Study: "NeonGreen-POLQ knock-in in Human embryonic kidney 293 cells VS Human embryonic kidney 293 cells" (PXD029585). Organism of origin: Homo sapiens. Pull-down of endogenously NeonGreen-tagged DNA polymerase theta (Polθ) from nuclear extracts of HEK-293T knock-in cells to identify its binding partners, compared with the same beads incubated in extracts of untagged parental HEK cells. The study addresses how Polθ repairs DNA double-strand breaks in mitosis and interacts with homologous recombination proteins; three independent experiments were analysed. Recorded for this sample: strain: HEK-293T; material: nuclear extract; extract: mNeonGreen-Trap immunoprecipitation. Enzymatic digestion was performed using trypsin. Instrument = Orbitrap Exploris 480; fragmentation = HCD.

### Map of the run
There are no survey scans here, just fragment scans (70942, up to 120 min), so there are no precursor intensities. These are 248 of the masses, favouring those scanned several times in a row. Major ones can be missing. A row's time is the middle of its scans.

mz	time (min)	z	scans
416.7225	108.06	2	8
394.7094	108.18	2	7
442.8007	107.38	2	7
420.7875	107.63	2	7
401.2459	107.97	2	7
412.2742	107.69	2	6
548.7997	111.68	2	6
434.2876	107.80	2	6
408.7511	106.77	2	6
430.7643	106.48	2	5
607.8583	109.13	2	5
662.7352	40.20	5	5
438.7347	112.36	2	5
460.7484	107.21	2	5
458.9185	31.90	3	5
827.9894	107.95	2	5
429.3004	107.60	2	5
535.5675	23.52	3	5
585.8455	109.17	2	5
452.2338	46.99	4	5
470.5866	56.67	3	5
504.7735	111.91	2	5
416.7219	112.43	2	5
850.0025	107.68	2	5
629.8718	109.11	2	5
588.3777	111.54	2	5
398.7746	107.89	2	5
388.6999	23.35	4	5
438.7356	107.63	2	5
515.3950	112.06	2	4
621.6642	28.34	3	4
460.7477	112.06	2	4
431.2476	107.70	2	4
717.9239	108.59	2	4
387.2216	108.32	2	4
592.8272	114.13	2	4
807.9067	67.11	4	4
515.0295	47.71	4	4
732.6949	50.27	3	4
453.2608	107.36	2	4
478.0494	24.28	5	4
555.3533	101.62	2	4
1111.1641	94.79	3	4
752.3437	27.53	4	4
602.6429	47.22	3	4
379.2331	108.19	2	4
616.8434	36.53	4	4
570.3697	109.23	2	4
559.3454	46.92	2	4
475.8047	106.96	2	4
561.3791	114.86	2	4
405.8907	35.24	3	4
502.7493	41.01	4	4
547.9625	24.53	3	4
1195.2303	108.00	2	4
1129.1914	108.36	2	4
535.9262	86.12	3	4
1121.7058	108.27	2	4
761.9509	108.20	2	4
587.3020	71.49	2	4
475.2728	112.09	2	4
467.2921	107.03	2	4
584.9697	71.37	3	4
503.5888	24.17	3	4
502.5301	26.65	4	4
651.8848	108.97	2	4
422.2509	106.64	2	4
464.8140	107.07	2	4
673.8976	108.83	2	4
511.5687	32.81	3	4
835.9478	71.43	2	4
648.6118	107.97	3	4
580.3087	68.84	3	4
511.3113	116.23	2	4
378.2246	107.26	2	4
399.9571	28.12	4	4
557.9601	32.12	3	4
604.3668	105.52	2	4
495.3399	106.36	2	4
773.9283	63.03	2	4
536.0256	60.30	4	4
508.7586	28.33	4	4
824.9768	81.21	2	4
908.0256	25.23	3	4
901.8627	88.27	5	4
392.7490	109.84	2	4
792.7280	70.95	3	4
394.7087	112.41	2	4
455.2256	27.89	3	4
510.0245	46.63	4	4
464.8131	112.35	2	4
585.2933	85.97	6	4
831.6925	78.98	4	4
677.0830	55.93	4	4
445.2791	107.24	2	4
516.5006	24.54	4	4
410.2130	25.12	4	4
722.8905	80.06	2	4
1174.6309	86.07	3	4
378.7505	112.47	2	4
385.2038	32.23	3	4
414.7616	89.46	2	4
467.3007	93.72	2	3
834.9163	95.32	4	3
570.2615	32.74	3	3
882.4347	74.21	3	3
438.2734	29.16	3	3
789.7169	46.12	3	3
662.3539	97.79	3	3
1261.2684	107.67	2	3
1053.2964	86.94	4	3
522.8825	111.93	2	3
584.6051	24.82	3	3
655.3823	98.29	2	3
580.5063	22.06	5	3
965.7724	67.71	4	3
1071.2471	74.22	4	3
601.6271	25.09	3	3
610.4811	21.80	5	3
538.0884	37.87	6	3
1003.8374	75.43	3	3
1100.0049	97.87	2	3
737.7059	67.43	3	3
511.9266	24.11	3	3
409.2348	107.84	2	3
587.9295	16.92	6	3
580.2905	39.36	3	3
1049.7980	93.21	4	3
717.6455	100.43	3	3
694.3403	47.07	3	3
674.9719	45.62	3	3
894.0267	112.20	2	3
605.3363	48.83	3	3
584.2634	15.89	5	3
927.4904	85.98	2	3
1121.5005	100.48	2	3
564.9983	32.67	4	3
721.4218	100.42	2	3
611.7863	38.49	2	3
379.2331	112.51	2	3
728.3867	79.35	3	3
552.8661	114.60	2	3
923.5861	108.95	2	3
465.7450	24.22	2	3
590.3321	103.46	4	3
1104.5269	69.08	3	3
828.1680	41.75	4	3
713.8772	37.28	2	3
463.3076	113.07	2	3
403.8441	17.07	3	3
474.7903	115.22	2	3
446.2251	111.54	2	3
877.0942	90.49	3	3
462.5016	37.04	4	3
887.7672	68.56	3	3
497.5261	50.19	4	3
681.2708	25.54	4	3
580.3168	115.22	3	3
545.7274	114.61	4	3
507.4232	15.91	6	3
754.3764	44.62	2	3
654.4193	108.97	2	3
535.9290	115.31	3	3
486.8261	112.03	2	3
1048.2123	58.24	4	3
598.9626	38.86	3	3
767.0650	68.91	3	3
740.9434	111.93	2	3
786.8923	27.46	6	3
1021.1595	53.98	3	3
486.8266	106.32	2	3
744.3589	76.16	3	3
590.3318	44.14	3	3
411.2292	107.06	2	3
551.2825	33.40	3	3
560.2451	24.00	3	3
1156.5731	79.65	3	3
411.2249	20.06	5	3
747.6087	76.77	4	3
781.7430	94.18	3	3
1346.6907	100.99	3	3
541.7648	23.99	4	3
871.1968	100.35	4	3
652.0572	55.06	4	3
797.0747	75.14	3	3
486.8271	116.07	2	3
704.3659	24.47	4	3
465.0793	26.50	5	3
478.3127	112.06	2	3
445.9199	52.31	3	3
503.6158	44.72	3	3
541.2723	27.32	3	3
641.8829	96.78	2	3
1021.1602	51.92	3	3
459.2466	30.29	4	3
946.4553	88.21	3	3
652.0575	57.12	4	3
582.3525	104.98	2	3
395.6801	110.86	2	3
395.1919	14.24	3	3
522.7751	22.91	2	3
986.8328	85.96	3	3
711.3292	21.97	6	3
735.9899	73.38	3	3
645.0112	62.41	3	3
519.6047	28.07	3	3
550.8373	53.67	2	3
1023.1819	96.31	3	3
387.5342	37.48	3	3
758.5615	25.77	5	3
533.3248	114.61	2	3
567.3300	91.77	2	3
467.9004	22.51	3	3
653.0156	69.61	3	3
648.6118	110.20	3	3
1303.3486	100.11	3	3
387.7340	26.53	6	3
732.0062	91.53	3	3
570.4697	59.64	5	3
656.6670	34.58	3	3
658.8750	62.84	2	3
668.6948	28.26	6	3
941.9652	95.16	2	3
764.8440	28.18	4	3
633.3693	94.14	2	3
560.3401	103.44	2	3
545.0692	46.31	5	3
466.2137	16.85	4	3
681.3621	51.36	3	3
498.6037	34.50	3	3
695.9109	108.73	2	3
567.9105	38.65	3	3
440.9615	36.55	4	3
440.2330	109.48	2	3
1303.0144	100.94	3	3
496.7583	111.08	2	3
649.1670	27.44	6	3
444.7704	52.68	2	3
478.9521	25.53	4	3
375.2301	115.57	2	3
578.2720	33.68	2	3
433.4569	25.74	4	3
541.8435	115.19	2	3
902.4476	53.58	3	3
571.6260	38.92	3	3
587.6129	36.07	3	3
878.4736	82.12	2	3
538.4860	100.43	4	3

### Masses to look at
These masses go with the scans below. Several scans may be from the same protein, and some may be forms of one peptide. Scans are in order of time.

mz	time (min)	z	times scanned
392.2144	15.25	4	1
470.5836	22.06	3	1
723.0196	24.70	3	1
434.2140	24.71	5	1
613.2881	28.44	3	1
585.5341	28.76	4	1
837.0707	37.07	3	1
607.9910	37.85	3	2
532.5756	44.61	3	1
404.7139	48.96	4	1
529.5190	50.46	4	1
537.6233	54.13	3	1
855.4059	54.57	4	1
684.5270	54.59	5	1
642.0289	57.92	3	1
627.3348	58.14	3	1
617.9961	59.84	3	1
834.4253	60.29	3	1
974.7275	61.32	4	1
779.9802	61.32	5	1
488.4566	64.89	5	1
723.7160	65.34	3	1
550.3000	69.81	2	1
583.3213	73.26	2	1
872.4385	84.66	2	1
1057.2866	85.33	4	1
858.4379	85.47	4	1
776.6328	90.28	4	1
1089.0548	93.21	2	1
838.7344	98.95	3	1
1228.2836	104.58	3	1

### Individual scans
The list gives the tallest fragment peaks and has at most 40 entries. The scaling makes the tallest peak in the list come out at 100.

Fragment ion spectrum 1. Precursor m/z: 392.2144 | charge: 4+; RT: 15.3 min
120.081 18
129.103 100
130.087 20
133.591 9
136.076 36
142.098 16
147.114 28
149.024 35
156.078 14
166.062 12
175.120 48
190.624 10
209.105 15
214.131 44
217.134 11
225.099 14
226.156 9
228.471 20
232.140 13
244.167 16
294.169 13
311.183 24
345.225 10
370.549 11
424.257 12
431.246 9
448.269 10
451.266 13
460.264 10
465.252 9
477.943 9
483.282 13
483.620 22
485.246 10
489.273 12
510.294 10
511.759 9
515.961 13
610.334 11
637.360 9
Identified fragments: 147.114 (y1) | 465.252 (y8^2+) | 294.169 (b2) | 637.360 (b5) | 129.103 (y1-18) | 130.087 (y1-17) | 120.081 (immonium F)
Likeliest peptide: RHMIVHSGEKPFK
How sure: very likely
Could also be: n/a
From: Zinc finger protein 64 (ZFP64, Q9NTW7)

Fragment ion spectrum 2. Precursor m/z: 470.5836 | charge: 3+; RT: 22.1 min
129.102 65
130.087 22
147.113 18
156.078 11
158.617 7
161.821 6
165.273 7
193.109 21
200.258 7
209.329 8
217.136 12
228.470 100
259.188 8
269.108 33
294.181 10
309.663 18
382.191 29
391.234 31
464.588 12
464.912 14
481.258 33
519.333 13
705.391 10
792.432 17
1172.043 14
Identified fragments: 147.113 (y1) | 294.181 (y2) | 391.234 (y3) | 519.333 (y4) | 705.391 (y6) | 792.432 (y7) | 269.108 (b2) | 382.191 (b3) | 481.258 (b4) | 309.663 (b5^2+) | 129.102 (y1-18) | 130.087 (y1-17) | 464.912 (parent-17^3+)
Likeliest peptide: HMIVHSGEKPFK
How sure: near certain
Could also be: n/a
From: Zinc finger protein 64 (ZFP64, Q9NTW7)

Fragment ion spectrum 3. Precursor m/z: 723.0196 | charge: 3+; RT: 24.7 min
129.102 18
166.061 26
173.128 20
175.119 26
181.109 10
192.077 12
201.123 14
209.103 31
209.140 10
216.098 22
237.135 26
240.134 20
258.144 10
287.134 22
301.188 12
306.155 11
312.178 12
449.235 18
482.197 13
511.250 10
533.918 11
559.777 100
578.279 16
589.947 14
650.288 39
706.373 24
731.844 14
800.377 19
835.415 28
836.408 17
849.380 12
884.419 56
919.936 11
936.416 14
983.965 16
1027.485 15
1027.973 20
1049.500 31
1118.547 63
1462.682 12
Identified fragments: 175.119 (y1) | 312.178 (y2) | 449.235 (y3) | 578.279 (y4) | 706.373 (y5) | 835.415 (y6) | 511.250 (y7^2+) | 1118.547 (y8) | 559.777 (y8^2+) | 1462.682 (y12) | 731.844 (y12^2+) | 800.377 (y13^2+) | 884.419 (y15^2+) | 919.936 (y16^2+) | 983.965 (y18^2+) | 1027.485 (y19^2+) | 201.123 (b2) | 258.144 (b3) | 1049.500 (b12) | 240.134 (b3-18) | 173.128 (a2) | 181.109 (internal AH-28) | 209.103 (internal AH) | 216.098 (internal SGA) | 287.134 (internal SGAA) | 306.155 (internal PAH)
Likeliest peptide: LSGAAPAHSAADPWEKEHHR
How sure: near certain
Could also be: n/a
From: Protein PIMREG (PIMREG, Q9BSJ6)

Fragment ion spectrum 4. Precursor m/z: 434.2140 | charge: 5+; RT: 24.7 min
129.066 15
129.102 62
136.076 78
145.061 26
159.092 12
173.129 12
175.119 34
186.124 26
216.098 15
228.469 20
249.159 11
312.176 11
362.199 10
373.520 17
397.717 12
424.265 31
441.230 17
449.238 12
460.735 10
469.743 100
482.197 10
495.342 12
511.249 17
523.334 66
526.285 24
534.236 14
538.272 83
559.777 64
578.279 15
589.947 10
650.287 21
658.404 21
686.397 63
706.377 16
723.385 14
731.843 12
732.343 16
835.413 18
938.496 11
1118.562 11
Same neutral mass as scan 3, in a different charge state and at about the same time. Recurring here: that scan's y2, y3, y4, y5, y6, y7^2+, y8^2+ and y12^2+.
Identified fragments: 175.119 (y1) | 312.176 (y2) | 449.238 (y3) | 578.279 (y4) | 706.377 (y5) | 835.413 (y6) | 511.249 (y7^2+) | 559.777 (y8^2+) | 373.520 (y8^3+) | 731.843 (y12^2+) | 589.947 (y15^3+) | 173.129 (a2) | 216.098 (internal SGA) | 159.092 (immonium W) | 732.343 (y12^2+ 13C)
Likeliest peptide: LSGAAPAHSAADPWEKEHHR
How sure: near certain
Could also be: n/a
From: Protein PIMREG (PIMREG, Q9BSJ6)
Likely interfering peptide: RPAVVYIGSAGKPHER, charge 4, m/z 434.99; its peaks: 424.265 (b4) | 523.334 (b5) | 538.272 (y4) | 686.397 (b6) | 723.385 (y6)

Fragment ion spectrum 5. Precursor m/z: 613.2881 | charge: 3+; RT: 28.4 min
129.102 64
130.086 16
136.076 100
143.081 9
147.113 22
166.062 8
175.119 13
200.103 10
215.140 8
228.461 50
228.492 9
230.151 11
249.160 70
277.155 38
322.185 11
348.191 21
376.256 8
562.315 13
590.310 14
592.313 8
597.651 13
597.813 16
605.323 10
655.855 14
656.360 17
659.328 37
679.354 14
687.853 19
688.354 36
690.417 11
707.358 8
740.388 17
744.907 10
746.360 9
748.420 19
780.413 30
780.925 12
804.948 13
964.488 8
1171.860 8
Identified fragments: 175.119 (y1) | 740.388 (y6) | 964.488 (y8) | 659.328 (y12^2+) | 746.360 (y14^2+) | 143.081 (b2) | 200.103 (b3)
Likeliest peptide: AAGM[Oxidation]SSPGAQSHPEELPR
How sure: very likely
Could also be: n/a
From: Unconventional myosin-IXb (MYO9B, Q13459)
Likely interfering peptide: YLAIHGM[Oxidation]ETLKGETKK, charge 3, m/z 612.33; its peaks: 147.113 (y1) | 277.155 (b2) | 348.191 (b3) | 376.256 (y3) | 562.315 (y5) | 690.417 (y6)

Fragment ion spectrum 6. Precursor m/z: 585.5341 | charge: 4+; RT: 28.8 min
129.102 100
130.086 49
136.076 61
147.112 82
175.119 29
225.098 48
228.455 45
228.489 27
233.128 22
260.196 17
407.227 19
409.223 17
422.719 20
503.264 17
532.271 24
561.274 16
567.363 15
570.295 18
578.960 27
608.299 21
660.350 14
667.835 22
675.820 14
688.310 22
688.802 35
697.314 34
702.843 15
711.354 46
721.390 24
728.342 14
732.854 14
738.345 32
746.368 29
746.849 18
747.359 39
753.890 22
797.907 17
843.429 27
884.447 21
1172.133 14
Identified fragments: 147.112 (y1) | 407.227 (y3) | 721.390 (y6) | 884.447 (y7) | 225.098 (b2) | 532.271 (b5) | 660.350 (b6) | 728.342 (b12^2+) | 129.102 (y1-18) | 130.086 (y1-17) | 136.076 (immonium Y)
Likeliest peptide: SHLGHKPYDYQEYGEKPYK
How sure: very likely
Could also be: n/a
From: Zinc finger protein 564 (ZNF564, Q8TBZ8)

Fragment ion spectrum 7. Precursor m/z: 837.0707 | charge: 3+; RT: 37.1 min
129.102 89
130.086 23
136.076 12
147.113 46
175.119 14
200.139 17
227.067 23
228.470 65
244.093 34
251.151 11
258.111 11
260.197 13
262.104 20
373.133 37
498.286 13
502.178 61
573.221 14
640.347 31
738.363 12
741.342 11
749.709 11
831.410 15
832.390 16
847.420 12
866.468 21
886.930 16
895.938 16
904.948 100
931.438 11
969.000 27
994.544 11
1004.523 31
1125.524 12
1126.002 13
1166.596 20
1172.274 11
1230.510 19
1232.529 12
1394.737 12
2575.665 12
Identified fragments: 147.113 (y1) | 260.197 (y2) | 738.363 (y6) | 866.468 (y7) | 994.544 (y8) | 1166.596 (y10) | 640.347 (y11^2+) | 1394.737 (y12) | 904.948 (y16^2+) | 969.000 (y17^2+) | 1004.523 (y18^2+) | 373.133 (b3) | 502.178 (b4) | 573.221 (b5) | 1230.510 (b11) | 1125.524 (b20^2+) | 129.102 (y1-18) | 130.086 (y1-17) | 847.420 (y15-18^2+) | 895.938 (y16-18^2+) | 227.067 (b2-18) | 831.410 (parent-17^3+) | 200.139 (internal AK) | 244.093 (internal DQ) | 258.111 (internal QE) | 136.076 (immonium Y)
Likeliest peptide: [Acetyl]-SDQEAKPSTEDLGDKKEGEYIK
How sure: near certain
Could also be: n/a
From: Small ubiquitin-related modifier 1 (SUMO1, P63165)

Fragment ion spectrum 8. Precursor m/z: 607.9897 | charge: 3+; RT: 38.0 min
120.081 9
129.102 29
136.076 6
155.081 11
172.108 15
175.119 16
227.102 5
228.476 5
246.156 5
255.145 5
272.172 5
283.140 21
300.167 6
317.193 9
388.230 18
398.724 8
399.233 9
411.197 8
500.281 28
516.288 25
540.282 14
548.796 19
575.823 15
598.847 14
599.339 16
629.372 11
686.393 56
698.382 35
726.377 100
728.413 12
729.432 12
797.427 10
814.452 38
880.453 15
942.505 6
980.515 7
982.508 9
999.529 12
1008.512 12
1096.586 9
Identified fragments: 175.119 (y1) | 246.156 (y2) | 317.193 (y3) | 388.230 (y4) | 516.288 (y5) | 629.372 (y6) | 686.393 (y7) | 814.452 (y8) | 942.505 (y9) | 999.529 (y10) | 1096.586 (y11) | 548.796 (y11^2+) | 399.233 (b3) | 500.281 (b4) | 726.377 (b6) | 880.453 (b8) | 1008.512 (b9) | 300.167 (y3-17) | 797.427 (y8-17) | 982.508 (y10-17) | 540.282 (y11-17^2+) | 698.382 (a6) | 980.515 (a9) | 155.081 (internal PG) | 227.102 (internal PE) | 283.140 (internal PGQ) | 411.197 (internal PGQQ)
Likeliest peptide: RLETPEPGQQGLQAAAR
How sure: near certain
Could also be: n/a
From: Protein PIMREG (PIMREG, Q9BSJ6)

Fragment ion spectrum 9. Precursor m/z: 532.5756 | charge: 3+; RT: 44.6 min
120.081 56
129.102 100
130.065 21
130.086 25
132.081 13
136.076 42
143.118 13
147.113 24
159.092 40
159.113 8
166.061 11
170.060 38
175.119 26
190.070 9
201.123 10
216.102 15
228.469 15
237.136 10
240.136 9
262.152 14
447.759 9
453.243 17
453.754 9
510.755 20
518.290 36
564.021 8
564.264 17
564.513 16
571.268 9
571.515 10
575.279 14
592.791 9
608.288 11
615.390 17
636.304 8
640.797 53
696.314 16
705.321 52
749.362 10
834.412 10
Identified fragments: 175.119 (y1) | 453.243 (y8^2+) | 510.755 (y9^2+) | 575.279 (y10^2+) | 640.797 (y11^2+) | 705.321 (y12^2+) | 696.314 (y12-18^2+) | 159.092 (immonium W)
Likeliest peptide: WEMEDRLSSESAR
How sure: near certain
Could also be: n/a
From: U3 small nucleolar RNA-associated protein 6 homolog (UTP6, Q9NYH9)

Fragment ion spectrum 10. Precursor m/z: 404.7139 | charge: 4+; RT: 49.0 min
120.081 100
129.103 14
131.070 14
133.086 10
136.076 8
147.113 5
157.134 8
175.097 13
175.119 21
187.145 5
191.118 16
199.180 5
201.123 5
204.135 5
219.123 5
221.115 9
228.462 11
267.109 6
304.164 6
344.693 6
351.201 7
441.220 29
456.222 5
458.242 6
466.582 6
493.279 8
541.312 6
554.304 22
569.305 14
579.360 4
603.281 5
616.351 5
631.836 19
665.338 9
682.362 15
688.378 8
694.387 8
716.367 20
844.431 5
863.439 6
Identified fragments: 175.119 (y1) | 304.164 (y2) | 441.220 (y3) | 221.115 (y3^2+) | 554.304 (y4) | 682.362 (y5) | 466.582 (y11^3+) | 665.338 (y5-17) | 191.118 (a2) | 201.123 (internal SL) | 267.109 (internal HE) | 456.222 (internal DRPS) | 120.081 (immonium F)
Likeliest peptide: AFDRPSLFQIHER
How sure: near certain
Could also be: n/a
From: Zinc finger protein 564 (ZNF564, Q8TBZ8)

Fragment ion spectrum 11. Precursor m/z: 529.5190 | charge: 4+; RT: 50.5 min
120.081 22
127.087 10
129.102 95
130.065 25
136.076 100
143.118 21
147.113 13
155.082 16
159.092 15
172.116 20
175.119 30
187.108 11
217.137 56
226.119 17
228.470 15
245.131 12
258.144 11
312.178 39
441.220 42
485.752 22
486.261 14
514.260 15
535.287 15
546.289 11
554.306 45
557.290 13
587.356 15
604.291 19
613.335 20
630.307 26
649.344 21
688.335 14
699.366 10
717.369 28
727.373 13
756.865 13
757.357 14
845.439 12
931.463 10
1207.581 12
Identified fragments: 175.119 (y1) | 546.289 (y4) | 1207.581 (y10) | 604.291 (y10^2+) | 155.082 (b2) | 127.087 (a2) | 120.081 (immonium F)
Likeliest peptide: PGPATDAGKIPFCDAKEEIR
How sure: toss-up
Could also be: n/a
From: Stearoyl-CoA desaturase 5 (SCD5, Q86SK9), if the peptide is right
Likely interfering peptide: EREVVNKDVLDVYIEHR, charge 4, m/z 529.03; its peaks: 312.178 (y2) | 441.220 (y3) | 514.260 (b4) | 554.306 (y4) | 613.335 (b5) | 717.369 (y5) | 727.373 (b6) | 931.463 (y7)

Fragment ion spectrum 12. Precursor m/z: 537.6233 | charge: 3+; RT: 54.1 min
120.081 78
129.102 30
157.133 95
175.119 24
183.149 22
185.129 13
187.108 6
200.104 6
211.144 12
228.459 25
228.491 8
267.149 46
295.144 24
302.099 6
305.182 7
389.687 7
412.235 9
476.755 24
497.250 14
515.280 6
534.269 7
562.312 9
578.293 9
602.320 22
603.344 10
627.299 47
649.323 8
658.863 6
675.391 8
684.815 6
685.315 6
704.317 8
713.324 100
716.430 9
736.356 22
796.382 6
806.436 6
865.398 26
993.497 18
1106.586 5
Identified fragments: 175.119 (y1) | 578.293 (y5) | 649.323 (y6) | 736.356 (y7) | 865.398 (y8) | 993.497 (y9) | 497.250 (y9^2+) | 1106.586 (y10) | 602.320 (y11^2+) | 658.863 (y12^2+) | 295.144 (b2) | 267.149 (a2) | 120.081 (immonium F)
Likeliest peptide: FFLPIKESATSTNR
How sure: near certain
Could also be: n/a
From: MSL complex subunit 3 (MSL3, Q8N5Y2)

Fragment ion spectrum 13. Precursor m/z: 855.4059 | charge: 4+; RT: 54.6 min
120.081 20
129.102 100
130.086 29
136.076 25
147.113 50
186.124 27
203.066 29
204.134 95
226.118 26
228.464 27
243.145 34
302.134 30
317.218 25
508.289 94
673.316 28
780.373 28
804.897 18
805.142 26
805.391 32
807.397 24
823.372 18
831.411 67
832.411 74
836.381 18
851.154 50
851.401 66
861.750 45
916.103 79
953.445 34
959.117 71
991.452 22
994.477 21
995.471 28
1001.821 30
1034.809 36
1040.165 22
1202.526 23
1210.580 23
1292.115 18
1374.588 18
Identified fragments: 147.113 (y1) | 204.134 (y2) | 317.218 (y3) | 508.289 (y10^2+) | 1210.580 (y22^2+) | 807.397 (y22^3+) | 1292.115 (y23^2+) | 861.750 (y23^3+) | 916.103 (y24^3+) | 959.117 (y25^3+) | 1001.821 (y26^3+) | 203.066 (b2) | 302.134 (b3) | 673.316 (b6) | 836.381 (b7) | 1202.526 (b20^2+) | 1034.809 (b27^3+) | 129.102 (y1-18) | 130.086 (y1-17) | 186.124 (y2-18) | 851.154 (parent-17^4+) | 243.145 (internal NK) | 136.076 (immonium Y) | 851.401 (parent-17^4+ 13C)
Likeliest peptide: SDVNKEYYTQNMEREISNSDGTRPVGMLGK
How sure: very likely
Could also be: n/a
From: Pre-mRNA-splicing factor RBM22 (RBM22, Q9NW64)

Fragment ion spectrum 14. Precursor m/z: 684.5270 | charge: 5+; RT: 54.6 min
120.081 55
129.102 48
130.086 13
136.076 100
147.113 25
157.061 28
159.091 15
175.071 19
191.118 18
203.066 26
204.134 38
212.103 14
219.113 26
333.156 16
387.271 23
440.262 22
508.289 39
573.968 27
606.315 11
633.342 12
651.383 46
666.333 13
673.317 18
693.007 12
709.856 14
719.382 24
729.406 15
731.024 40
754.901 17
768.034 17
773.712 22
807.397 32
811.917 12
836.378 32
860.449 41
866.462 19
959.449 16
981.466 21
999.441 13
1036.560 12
The same neutral mass as scan 13, in a different charge state and at about the same time. Shared peaks include that scan's b2, b6, b7, y1, y2, y10^2+ and y22^3+.
Identified fragments: 147.113 (y1) | 204.134 (y2) | 508.289 (y10^2+) | 709.856 (y14^2+) | 606.315 (y17^3+) | 693.007 (y19^3+) | 731.024 (y20^3+) | 773.712 (y21^3+) | 807.397 (y22^3+) | 203.066 (b2) | 673.317 (b6) | 836.378 (b7) | 999.441 (b8) | 129.102 (y1-18) | 130.086 (y1-17) | 175.071 (a2) | 136.076 (immonium Y)
Likeliest peptide: SDVNKEYYTQNMEREISNSDGTRPVGMLGK
How sure: very likely
Could also be: n/a
From: Pre-mRNA-splicing factor RBM22 (RBM22, Q9NW64)

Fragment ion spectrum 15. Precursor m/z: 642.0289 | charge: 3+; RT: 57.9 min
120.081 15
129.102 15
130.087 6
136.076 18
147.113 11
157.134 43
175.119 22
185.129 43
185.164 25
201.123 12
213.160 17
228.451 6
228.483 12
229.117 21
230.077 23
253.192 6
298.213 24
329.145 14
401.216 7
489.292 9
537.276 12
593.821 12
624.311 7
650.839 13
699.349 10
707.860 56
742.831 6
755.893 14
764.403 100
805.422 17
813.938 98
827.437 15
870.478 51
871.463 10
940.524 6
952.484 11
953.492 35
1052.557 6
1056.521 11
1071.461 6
Identified fragments: 175.119 (y1) | 537.276 (y9^2+) | 593.821 (y10^2+) | 650.839 (y11^2+) | 707.860 (y12^2+) | 764.403 (y13^2+) | 813.938 (y14^2+) | 870.478 (y15^2+) | 185.129 (b2) | 298.213 (b3) | 1056.521 (y9-17) | 699.349 (y12-17^2+) | 755.893 (y13-17^2+) | 805.422 (y14-17^2+) | 157.134 (a2) | 185.164 (internal IV-28) | 201.123 (internal LS) | 213.160 (internal IV)
Likeliest peptide: ALIVLNNLSVNAENQRR
How sure: near certain
Could also be: n/a
From: Armadillo repeat-containing X-linked protein 3 (ARMCX3, Q9UH62)

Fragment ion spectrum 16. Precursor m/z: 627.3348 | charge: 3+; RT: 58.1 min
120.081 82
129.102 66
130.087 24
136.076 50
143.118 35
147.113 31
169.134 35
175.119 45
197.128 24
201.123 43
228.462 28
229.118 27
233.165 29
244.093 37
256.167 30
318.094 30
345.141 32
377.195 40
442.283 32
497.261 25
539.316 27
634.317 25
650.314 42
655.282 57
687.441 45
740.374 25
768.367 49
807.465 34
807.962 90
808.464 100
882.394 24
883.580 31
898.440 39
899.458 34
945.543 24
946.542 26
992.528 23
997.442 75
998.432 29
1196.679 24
Identified fragments: 147.113 (y1) | 687.441 (y6) | 442.283 (y8^2+) | 655.282 (b5) | 768.367 (b6) | 997.442 (b8) | 129.102 (y1-18) | 130.087 (y1-17) | 740.374 (a6) | 136.076 (immonium Y)
Likeliest peptide: DRYYGINDPVADKLLK
How sure: very likely
Could also be: n/a
From: Pre-mRNA-splicing factor RBM22 (RBM22, Q9NW64)

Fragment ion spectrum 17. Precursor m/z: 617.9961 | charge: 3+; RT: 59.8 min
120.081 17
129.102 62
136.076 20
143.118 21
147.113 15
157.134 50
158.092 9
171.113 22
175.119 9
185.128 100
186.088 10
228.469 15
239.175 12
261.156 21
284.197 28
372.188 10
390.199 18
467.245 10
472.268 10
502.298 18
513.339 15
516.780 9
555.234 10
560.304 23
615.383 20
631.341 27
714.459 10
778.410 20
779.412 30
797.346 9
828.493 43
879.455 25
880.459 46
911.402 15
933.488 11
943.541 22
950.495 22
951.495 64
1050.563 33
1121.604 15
Identified fragments: 147.113 (y1) | 502.298 (y5) | 615.383 (y6) | 828.493 (y8) | 555.234 (b5) | 911.402 (b8) | 129.102 (y1-18)
Likeliest peptide: MTHNALENINVIGQGLK
How sure: very likely
Could also be: n/a
From: Transmembrane and coiled-coil domains protein 1 (TMCC1, O94876)
Likely interfering peptide: LAVATFAGIENK, charge 2, m/z 617.35; its peaks: 185.128 (b2) | 261.156 (y2) | 284.197 (b3) | 390.199 (y3) | 560.304 (y5) | 631.341 (y6) | 778.410 (y7) | 879.455 (y8) | 950.495 (y9)

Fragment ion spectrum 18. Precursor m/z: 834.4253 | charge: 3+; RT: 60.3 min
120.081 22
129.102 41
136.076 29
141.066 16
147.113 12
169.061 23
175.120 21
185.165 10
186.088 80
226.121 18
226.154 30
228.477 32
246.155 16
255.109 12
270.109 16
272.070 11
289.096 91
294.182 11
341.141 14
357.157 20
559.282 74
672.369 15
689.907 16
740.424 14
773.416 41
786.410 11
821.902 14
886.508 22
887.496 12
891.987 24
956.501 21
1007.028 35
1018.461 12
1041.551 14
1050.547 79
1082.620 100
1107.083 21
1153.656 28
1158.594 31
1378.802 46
Identified fragments: 175.120 (y1) | 246.155 (y2) | 559.282 (y5) | 672.369 (y6) | 773.416 (y7) | 886.508 (y8) | 1082.620 (y10) | 1153.656 (y11) | 1378.802 (y13) | 689.907 (y13^2+) | 740.424 (y14^2+) | 891.987 (y17^2+) | 956.501 (y18^2+) | 1007.028 (y19^2+) | 1050.547 (y20^2+) | 1107.083 (y21^2+) | 1158.594 (y22^2+) | 186.088 (b2) | 289.096 (b3) | 1041.551 (y20-18^2+) | 169.061 (b2-17) | 272.070 (b3-17) | 226.154 (internal PK)
Likeliest peptide: ANCLSTESTDTPKAPVITLPSEAR
How sure: near certain
Could also be: n/a
From: Zinc finger protein 64 (ZFP64, Q9NTW7)

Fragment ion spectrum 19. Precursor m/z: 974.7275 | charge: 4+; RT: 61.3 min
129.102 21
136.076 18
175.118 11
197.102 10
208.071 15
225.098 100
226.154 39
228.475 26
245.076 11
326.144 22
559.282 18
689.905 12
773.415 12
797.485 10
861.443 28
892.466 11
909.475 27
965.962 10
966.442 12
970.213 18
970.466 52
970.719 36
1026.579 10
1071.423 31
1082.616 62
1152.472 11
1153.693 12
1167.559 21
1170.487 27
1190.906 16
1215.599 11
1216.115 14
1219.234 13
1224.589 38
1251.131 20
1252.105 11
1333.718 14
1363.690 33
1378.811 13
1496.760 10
Compared with scan 18, this peptide measures about 1394.63 Da heavier. The peaks in common include scan 18's y1, y5, y7, y10, y13 and y13^2+.
Identified fragments: 175.118 (y1) | 559.282 (y5) | 773.415 (y7) | 1082.616 (y10) | 1378.811 (y13) | 689.905 (y13^2+) | 1215.599 (y23^2+) | 1251.131 (y24^2+) | 1363.690 (y26^2+) | 909.475 (y26^3+) | 1190.906 (y34^3+) | 1224.589 (y35^3+) | 225.098 (b2) | 326.144 (b3) | 1071.423 (b10) | 1170.487 (b11) | 1152.472 (b11-18) | 197.102 (a2) | 970.213 (parent-18^4+) | 970.466 (parent-17^4+) | 226.154 (internal PK) | 970.719 (parent-17^4+ 13C)
Likeliest peptide: SHTASELDDDVPKANCLSTESTDTPKAPVITLPSEAR
How sure: very likely
Could also be: n/a
From: Zinc finger protein 64 (ZFP64, Q9NTW7)

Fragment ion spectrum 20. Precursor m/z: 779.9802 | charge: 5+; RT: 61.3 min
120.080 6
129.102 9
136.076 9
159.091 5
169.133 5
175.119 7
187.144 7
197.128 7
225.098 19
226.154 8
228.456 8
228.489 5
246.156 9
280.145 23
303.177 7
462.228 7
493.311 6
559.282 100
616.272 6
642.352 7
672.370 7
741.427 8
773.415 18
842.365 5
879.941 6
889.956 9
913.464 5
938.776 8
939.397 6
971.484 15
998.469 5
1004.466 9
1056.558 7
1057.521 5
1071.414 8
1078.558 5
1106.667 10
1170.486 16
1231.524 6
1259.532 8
The same neutral mass as scan 19, in a different charge state and at about the same time. Recurring here: scan 19's b2, b10, b11, y1, y5 and y7.
Identified fragments: 175.119 (y1) | 246.156 (y2) | 462.228 (y4) | 559.282 (y5) | 280.145 (y5^2+) | 672.370 (y6) | 773.415 (y7) | 1057.521 (y30^3+) | 225.098 (b2) | 1071.414 (b10) | 1170.486 (b11) | 842.365 (b16^2+) | 1259.532 (b24^2+) | 169.133 (internal VP-28) | 197.128 (internal VP) | 226.154 (internal PK) | 493.311 (internal PKAPV)
Likeliest peptide: SHTASELDDDVPKANCLSTESTDTPKAPVITLPSEAR
How sure: very likely
Could also be: n/a
From: Zinc finger protein 64 (ZFP64, Q9NTW7)

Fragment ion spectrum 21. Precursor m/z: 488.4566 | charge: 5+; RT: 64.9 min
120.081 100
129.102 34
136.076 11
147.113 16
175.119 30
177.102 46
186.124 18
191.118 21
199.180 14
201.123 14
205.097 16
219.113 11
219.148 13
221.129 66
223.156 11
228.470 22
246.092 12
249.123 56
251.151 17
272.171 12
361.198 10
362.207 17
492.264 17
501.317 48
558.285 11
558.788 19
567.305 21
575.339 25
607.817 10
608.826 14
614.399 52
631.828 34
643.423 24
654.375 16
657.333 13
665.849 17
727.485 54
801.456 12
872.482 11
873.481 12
Identified fragments: 175.119 (y1) | 272.171 (y2) | 501.317 (y4) | 614.399 (y5) | 872.482 (y7) | 558.285 (y9^2+) | 492.264 (y8-18^2+) | 186.124 (b3-18^2+) | 362.207 (internal LFT) | 120.081 (immonium F) | 136.076 (immonium Y) | 873.481 (y7 13C)
Likeliest peptide: KLFTPYTETEINEEELTKPR
How sure: very likely
Could also be: n/a
From: Rab proteins geranylgeranyltransferase component A 2 (CHML, P26374)

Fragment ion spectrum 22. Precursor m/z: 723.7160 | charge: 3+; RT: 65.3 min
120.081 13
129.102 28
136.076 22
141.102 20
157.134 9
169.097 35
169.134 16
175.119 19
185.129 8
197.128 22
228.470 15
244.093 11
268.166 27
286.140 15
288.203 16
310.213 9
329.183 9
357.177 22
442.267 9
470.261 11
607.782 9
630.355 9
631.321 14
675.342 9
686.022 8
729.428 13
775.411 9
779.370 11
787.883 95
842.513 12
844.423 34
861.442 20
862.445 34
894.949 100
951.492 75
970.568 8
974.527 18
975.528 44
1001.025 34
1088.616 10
Identified fragments: 175.119 (y1) | 631.321 (y11^2+) | 787.883 (y14^2+) | 844.423 (y15^2+) | 894.949 (y16^2+) | 951.492 (y17^2+) | 1001.025 (y18^2+) | 169.097 (b2) | 268.166 (b3) | 779.370 (y14-17^2+) | 141.102 (a2) | 169.134 (internal PV-28) | 197.128 (internal PV) | 310.213 (internal PVI)
Likeliest peptide: APVITLPSEAREQMATLGER
How sure: very likely
Could also be: n/a
From: Zinc finger protein 64 (ZFP64, Q9NTW7)

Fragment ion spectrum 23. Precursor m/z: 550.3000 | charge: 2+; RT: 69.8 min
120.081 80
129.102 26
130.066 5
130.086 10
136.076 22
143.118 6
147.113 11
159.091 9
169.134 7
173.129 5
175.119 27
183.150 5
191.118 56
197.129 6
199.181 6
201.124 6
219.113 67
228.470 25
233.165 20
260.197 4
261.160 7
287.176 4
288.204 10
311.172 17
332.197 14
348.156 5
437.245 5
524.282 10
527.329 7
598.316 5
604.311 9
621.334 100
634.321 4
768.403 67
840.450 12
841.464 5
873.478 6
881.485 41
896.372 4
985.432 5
Identified fragments: 175.119 (y1) | 524.282 (y4) | 621.334 (y5) | 311.172 (y5^2+) | 768.403 (y6) | 881.485 (y7) | 219.113 (b2) | 332.197 (b3) | 604.311 (y5-17) | 191.118 (a2) | 233.165 (internal FI-28) | 261.160 (internal FI) | 348.156 (internal PSY) | 120.081 (immonium F) | 136.076 (immonium Y)
Likeliest peptide: AFIFPSYVR
How sure: near certain
Could also be: n/a
From: Zinc finger protein 564 (ZNF564, Q8TBZ8)

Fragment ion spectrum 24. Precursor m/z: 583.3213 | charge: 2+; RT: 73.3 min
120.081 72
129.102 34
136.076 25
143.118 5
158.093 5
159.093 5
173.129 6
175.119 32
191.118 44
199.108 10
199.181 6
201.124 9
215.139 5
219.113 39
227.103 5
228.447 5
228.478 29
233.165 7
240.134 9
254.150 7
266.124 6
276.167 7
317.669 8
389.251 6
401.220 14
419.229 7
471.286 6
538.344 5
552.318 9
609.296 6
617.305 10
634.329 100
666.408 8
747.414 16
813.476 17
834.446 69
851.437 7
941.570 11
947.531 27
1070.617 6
Identified fragments: 175.119 (y1) | 634.329 (y5) | 317.669 (y5^2+) | 747.414 (y6) | 834.446 (y7) | 947.531 (y8) | 219.113 (b2) | 419.229 (b4) | 158.093 (y1-17) | 617.305 (y5-17) | 401.220 (b4-18) | 191.118 (a2) | 173.129 (internal IS-28) | 201.124 (internal IS) | 120.081 (immonium F)
Likeliest peptide: AFISLPSFQR
How sure: near certain
Could also be: n/a
From: Zinc finger protein 564 (ZNF564, Q8TBZ8)

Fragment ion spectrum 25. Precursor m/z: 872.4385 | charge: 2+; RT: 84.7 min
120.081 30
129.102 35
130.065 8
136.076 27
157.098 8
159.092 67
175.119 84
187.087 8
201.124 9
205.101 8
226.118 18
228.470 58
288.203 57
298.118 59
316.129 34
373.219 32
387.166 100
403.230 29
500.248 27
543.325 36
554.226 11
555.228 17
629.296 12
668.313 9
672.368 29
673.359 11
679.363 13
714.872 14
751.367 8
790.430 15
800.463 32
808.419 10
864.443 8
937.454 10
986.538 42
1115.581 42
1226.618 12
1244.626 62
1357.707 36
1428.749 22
Identified fragments: 175.119 (y1) | 373.219 (y3) | 543.325 (y5) | 672.368 (y6) | 800.463 (y7) | 986.538 (y8) | 1115.581 (y9) | 1244.626 (y10) | 1357.707 (y11) | 679.363 (y11^2+) | 1428.749 (y12) | 714.872 (y12^2+) | 316.129 (b2) | 387.166 (b3) | 500.248 (b4) | 629.296 (b5) | 1226.618 (y10-18) | 298.118 (b2-18) | 159.092 (immonium W)
Likeliest peptide: [Acetyl]-SWALEEWKEGLPTR
How sure: near certain
Could also be: n/a
From: Centromere protein F (CENPF, P49454)

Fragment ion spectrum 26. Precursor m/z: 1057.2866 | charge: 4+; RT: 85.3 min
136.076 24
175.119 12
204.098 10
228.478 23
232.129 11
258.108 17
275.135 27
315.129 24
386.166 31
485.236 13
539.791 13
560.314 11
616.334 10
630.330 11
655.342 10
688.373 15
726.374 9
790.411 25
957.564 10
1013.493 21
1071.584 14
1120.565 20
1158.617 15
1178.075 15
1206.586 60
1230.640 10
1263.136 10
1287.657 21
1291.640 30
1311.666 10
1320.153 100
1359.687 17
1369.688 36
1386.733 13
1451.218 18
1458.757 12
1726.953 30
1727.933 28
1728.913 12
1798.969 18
Identified fragments: 175.119 (y1) | 790.411 (y12^2+) | 1013.493 (y16^2+) | 1120.565 (y18^2+) | 1178.075 (y19^2+) | 1206.586 (y20^2+) | 1263.136 (y21^2+) | 1291.640 (y22^2+) | 1320.153 (y23^2+) | 1369.688 (y24^2+) | 1451.218 (y25^2+) | 136.076 (immonium Y)
Likeliest peptide: LDPPEDKTITTLYVGGLGDTITETDLRNHFYQFGEIR via the M+1 peak
How sure: very likely
Could also be: n/a
From: Pre-mRNA-splicing factor RBM22 (RBM22, Q9NW64)

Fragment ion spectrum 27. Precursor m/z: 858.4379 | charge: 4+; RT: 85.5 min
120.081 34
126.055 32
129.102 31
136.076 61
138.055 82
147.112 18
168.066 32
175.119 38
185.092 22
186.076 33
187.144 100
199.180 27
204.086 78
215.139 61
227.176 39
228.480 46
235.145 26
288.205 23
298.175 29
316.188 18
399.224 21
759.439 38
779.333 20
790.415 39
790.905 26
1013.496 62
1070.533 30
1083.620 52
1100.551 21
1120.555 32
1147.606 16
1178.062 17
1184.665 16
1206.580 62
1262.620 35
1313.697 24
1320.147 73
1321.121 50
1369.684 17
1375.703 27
Identified fragments: 175.119 (y1) | 288.205 (y2) | 790.415 (y12^2+) | 1013.496 (y16^2+) | 1120.555 (y18^2+) | 1178.062 (y19^2+) | 1206.580 (y20^2+) | 1320.147 (y23^2+) | 1369.684 (y24^2+) | 215.139 (b2) | 316.188 (b3) | 298.175 (b3-18) | 399.224 (b4-18) | 187.144 (a2) | 120.081 (immonium F) | 136.076 (immonium Y)
Likeliest peptide: TITTLYVGGLGDTITETDLRNHFYQFGEIR
How sure: very likely
Could also be: n/a
From: Pre-mRNA-splicing factor RBM22 (RBM22, Q9NW64)

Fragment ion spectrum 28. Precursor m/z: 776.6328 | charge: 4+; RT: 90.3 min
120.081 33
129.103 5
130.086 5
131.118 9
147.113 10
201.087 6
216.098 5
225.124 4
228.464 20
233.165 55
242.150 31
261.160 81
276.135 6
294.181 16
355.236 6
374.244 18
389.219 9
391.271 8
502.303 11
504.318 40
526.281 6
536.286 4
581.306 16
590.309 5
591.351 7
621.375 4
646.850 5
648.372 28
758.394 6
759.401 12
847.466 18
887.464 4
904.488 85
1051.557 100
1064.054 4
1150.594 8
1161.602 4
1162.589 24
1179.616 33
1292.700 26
Identified fragments: 1150.594 (y20^2+) | 216.098 (b2) | 120.081 (immonium F)
Likeliest peptide: TNTLDMQSSGFDALLHEIQEIRETQAR
How sure: toss-up
Could also be: n/a
From: Transmembrane and coiled-coil domains protein 1 (TMCC1, O94876), if the peptide is right

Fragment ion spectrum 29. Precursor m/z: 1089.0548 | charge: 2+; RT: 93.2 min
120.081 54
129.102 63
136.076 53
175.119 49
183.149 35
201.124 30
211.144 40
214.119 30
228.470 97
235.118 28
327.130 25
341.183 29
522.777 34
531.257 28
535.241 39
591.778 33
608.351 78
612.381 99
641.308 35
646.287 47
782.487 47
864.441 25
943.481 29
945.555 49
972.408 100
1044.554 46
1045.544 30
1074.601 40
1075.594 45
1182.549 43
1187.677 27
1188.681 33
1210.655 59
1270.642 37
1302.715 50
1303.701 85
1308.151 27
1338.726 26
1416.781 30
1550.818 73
Identified fragments: 175.119 (y1) | 612.381 (y5) | 782.487 (y7) | 945.555 (y8) | 1074.601 (y9) | 1187.677 (y10) | 1302.715 (y11) | 214.119 (b2) | 136.076 (immonium Y) | 1188.681 (y10 13C)
Likeliest peptide: NVCQTCLLDLEYGLPIQVR
How sure: very likely
Could also be: n/a
From: Pre-mRNA-splicing factor RBM22 (RBM22, Q9NW64)

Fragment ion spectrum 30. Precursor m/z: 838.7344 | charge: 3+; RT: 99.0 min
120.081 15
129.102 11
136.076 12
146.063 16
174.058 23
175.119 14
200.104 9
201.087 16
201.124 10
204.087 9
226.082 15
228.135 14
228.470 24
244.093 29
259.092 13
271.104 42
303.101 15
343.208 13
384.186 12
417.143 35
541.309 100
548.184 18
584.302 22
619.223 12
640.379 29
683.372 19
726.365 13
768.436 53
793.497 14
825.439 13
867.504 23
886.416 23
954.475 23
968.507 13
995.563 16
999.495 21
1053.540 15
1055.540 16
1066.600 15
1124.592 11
Identified fragments: 271.104 (y2) | 384.186 (y3) | 584.302 (y5) | 683.372 (y6) | 968.507 (y9) | 1055.540 (y10) | 201.124 (b2) | 886.416 (b8) | 999.495 (b9)
Likeliest peptide: LSQELDEAIMAEESGDIVSLIHD
How sure: very likely
Could also be: n/a
From: a variant or close relative of Protein PIMREG (PIMREG, Q9BSJ6)

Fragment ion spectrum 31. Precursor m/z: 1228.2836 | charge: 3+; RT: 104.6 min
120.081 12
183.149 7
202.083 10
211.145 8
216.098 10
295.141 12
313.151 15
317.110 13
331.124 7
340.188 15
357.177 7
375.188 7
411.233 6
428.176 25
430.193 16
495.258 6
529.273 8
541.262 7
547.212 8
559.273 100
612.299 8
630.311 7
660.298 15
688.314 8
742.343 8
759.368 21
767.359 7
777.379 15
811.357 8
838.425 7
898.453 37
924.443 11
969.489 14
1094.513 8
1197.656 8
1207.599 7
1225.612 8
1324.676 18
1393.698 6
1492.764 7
Identified fragments: 375.188 (y3) | 559.273 (y5) | 688.314 (y6) | 898.453 (y8) | 969.489 (y9) | 202.083 (b2) | 317.110 (b3) | 430.193 (b4) | 630.311 (b6) | 777.379 (b7) | 357.177 (y3-18) | 541.262 (y5-18) | 612.299 (b6-18) | 759.368 (b7-18) | 183.149 (internal PL-28) | 211.145 (internal PL) | 216.098 (internal SQ) | 295.141 (internal PSQ-18) | 313.151 (internal PSQ) | 331.124 (internal SQD) | 340.188 (internal PLE) | 428.176 (internal PSQD) | 120.081 (immonium F)
Likeliest peptide: NSDLVTFPPESGASGQLSTLVSVGQLEAPLEPSQDL
How sure: very likely
Could also be: n/a
From: Zinc finger protein 64 (ZFP64, Q9NTW7)

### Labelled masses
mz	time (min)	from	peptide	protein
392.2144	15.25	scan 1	RHMIVHSGEKPFK	ZFP64
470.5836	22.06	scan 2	HMIVHSGEKPFK	ZFP64
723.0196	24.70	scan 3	LSGAAPAHSAADPWEKEHHR	PIMREG
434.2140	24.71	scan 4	LSGAAPAHSAADPWEKEHHR	PIMREG
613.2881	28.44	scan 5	AAGM[Oxidation]SSPGAQSHPEELPR	MYO9B
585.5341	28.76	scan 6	SHLGHKPYDYQEYGEKPYK	ZNF564
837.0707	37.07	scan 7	[Acetyl]-SDQEAKPSTEDLGDKKEGEYIK	SUMO1
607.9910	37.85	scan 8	RLETPEPGQQGLQAAAR	PIMREG
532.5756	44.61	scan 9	WEMEDRLSSESAR	UTP6
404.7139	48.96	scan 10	AFDRPSLFQIHER	ZNF564
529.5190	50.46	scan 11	PGPATDAGKIPFCDAKEEIR (uncertain)	SCD5, if the peptide is right
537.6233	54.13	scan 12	FFLPIKESATSTNR	MSL3
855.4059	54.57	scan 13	SDVNKEYYTQNMEREISNSDGTRPVGMLGK	RBM22
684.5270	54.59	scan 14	SDVNKEYYTQNMEREISNSDGTRPVGMLGK	RBM22
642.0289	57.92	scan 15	ALIVLNNLSVNAENQRR	ARMCX3
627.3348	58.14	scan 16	DRYYGINDPVADKLLK	RBM22
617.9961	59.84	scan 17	MTHNALENINVIGQGLK	TMCC1
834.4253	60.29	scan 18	ANCLSTESTDTPKAPVITLPSEAR	ZFP64
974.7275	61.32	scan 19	SHTASELDDDVPKANCLSTESTDTPKAPVITLPSEAR	ZFP64
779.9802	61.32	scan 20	SHTASELDDDVPKANCLSTESTDTPKAPVITLPSEAR	ZFP64
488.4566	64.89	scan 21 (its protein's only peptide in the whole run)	KLFTPYTETEINEEELTKPR	CHML (rests on one peptide)
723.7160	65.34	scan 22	APVITLPSEAREQMATLGER	ZFP64
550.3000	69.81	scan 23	AFIFPSYVR	ZNF564
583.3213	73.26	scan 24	AFISLPSFQR	ZNF564
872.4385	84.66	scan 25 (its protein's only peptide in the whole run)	[Acetyl]-SWALEEWKEGLPTR	CENPF (rests on one peptide)
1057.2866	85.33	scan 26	LDPPEDKTITTLYVGGLGDTITETDLRNHFYQFGEIR via the M+1 peak	RBM22
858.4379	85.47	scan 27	TITTLYVGGLGDTITETDLRNHFYQFGEIR	RBM22
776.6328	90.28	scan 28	TNTLDMQSSGFDALLHEIQEIRETQAR (uncertain)	TMCC1, if the peptide is right
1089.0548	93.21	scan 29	NVCQTCLLDLEYGLPIQVR	RBM22
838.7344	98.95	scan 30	LSQELDEAIMAEESGDIVSLIHD	a variant or close relative of PIMREG
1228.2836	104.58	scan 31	NSDLVTFPPESGASGQLSTLVSVGQLEAPLEPSQDL	ZFP64

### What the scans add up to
- Scans 1, 2, 18, 19, 20, 22 and 31: 6 peptides of Zinc finger protein 64 (ZFP64, Q9NTW7). These scans cover residues 252-297, 431-443 and 610-645 of its 645 residues.
- Scans 3, 4, 8 and 30: 3 peptides of Protein PIMREG (PIMREG, Q9BSJ6) or of its close relatives.
- Scans 6, 10, 23 and 24: 4 peptides of Zinc finger protein 564 (ZNF564, Q8TBZ8). These scans cover residues 124-142, 205-217, 233-242 and 317-325 of its 553 residues.
- Scans 13, 14, 16, 26, 27 and 29: 5 peptides of Pre-mRNA-splicing factor RBM22 (RBM22, Q9NW64). These scans cover residues 79-97, 110-139, 200-215 and 223-259 of its 420 residues.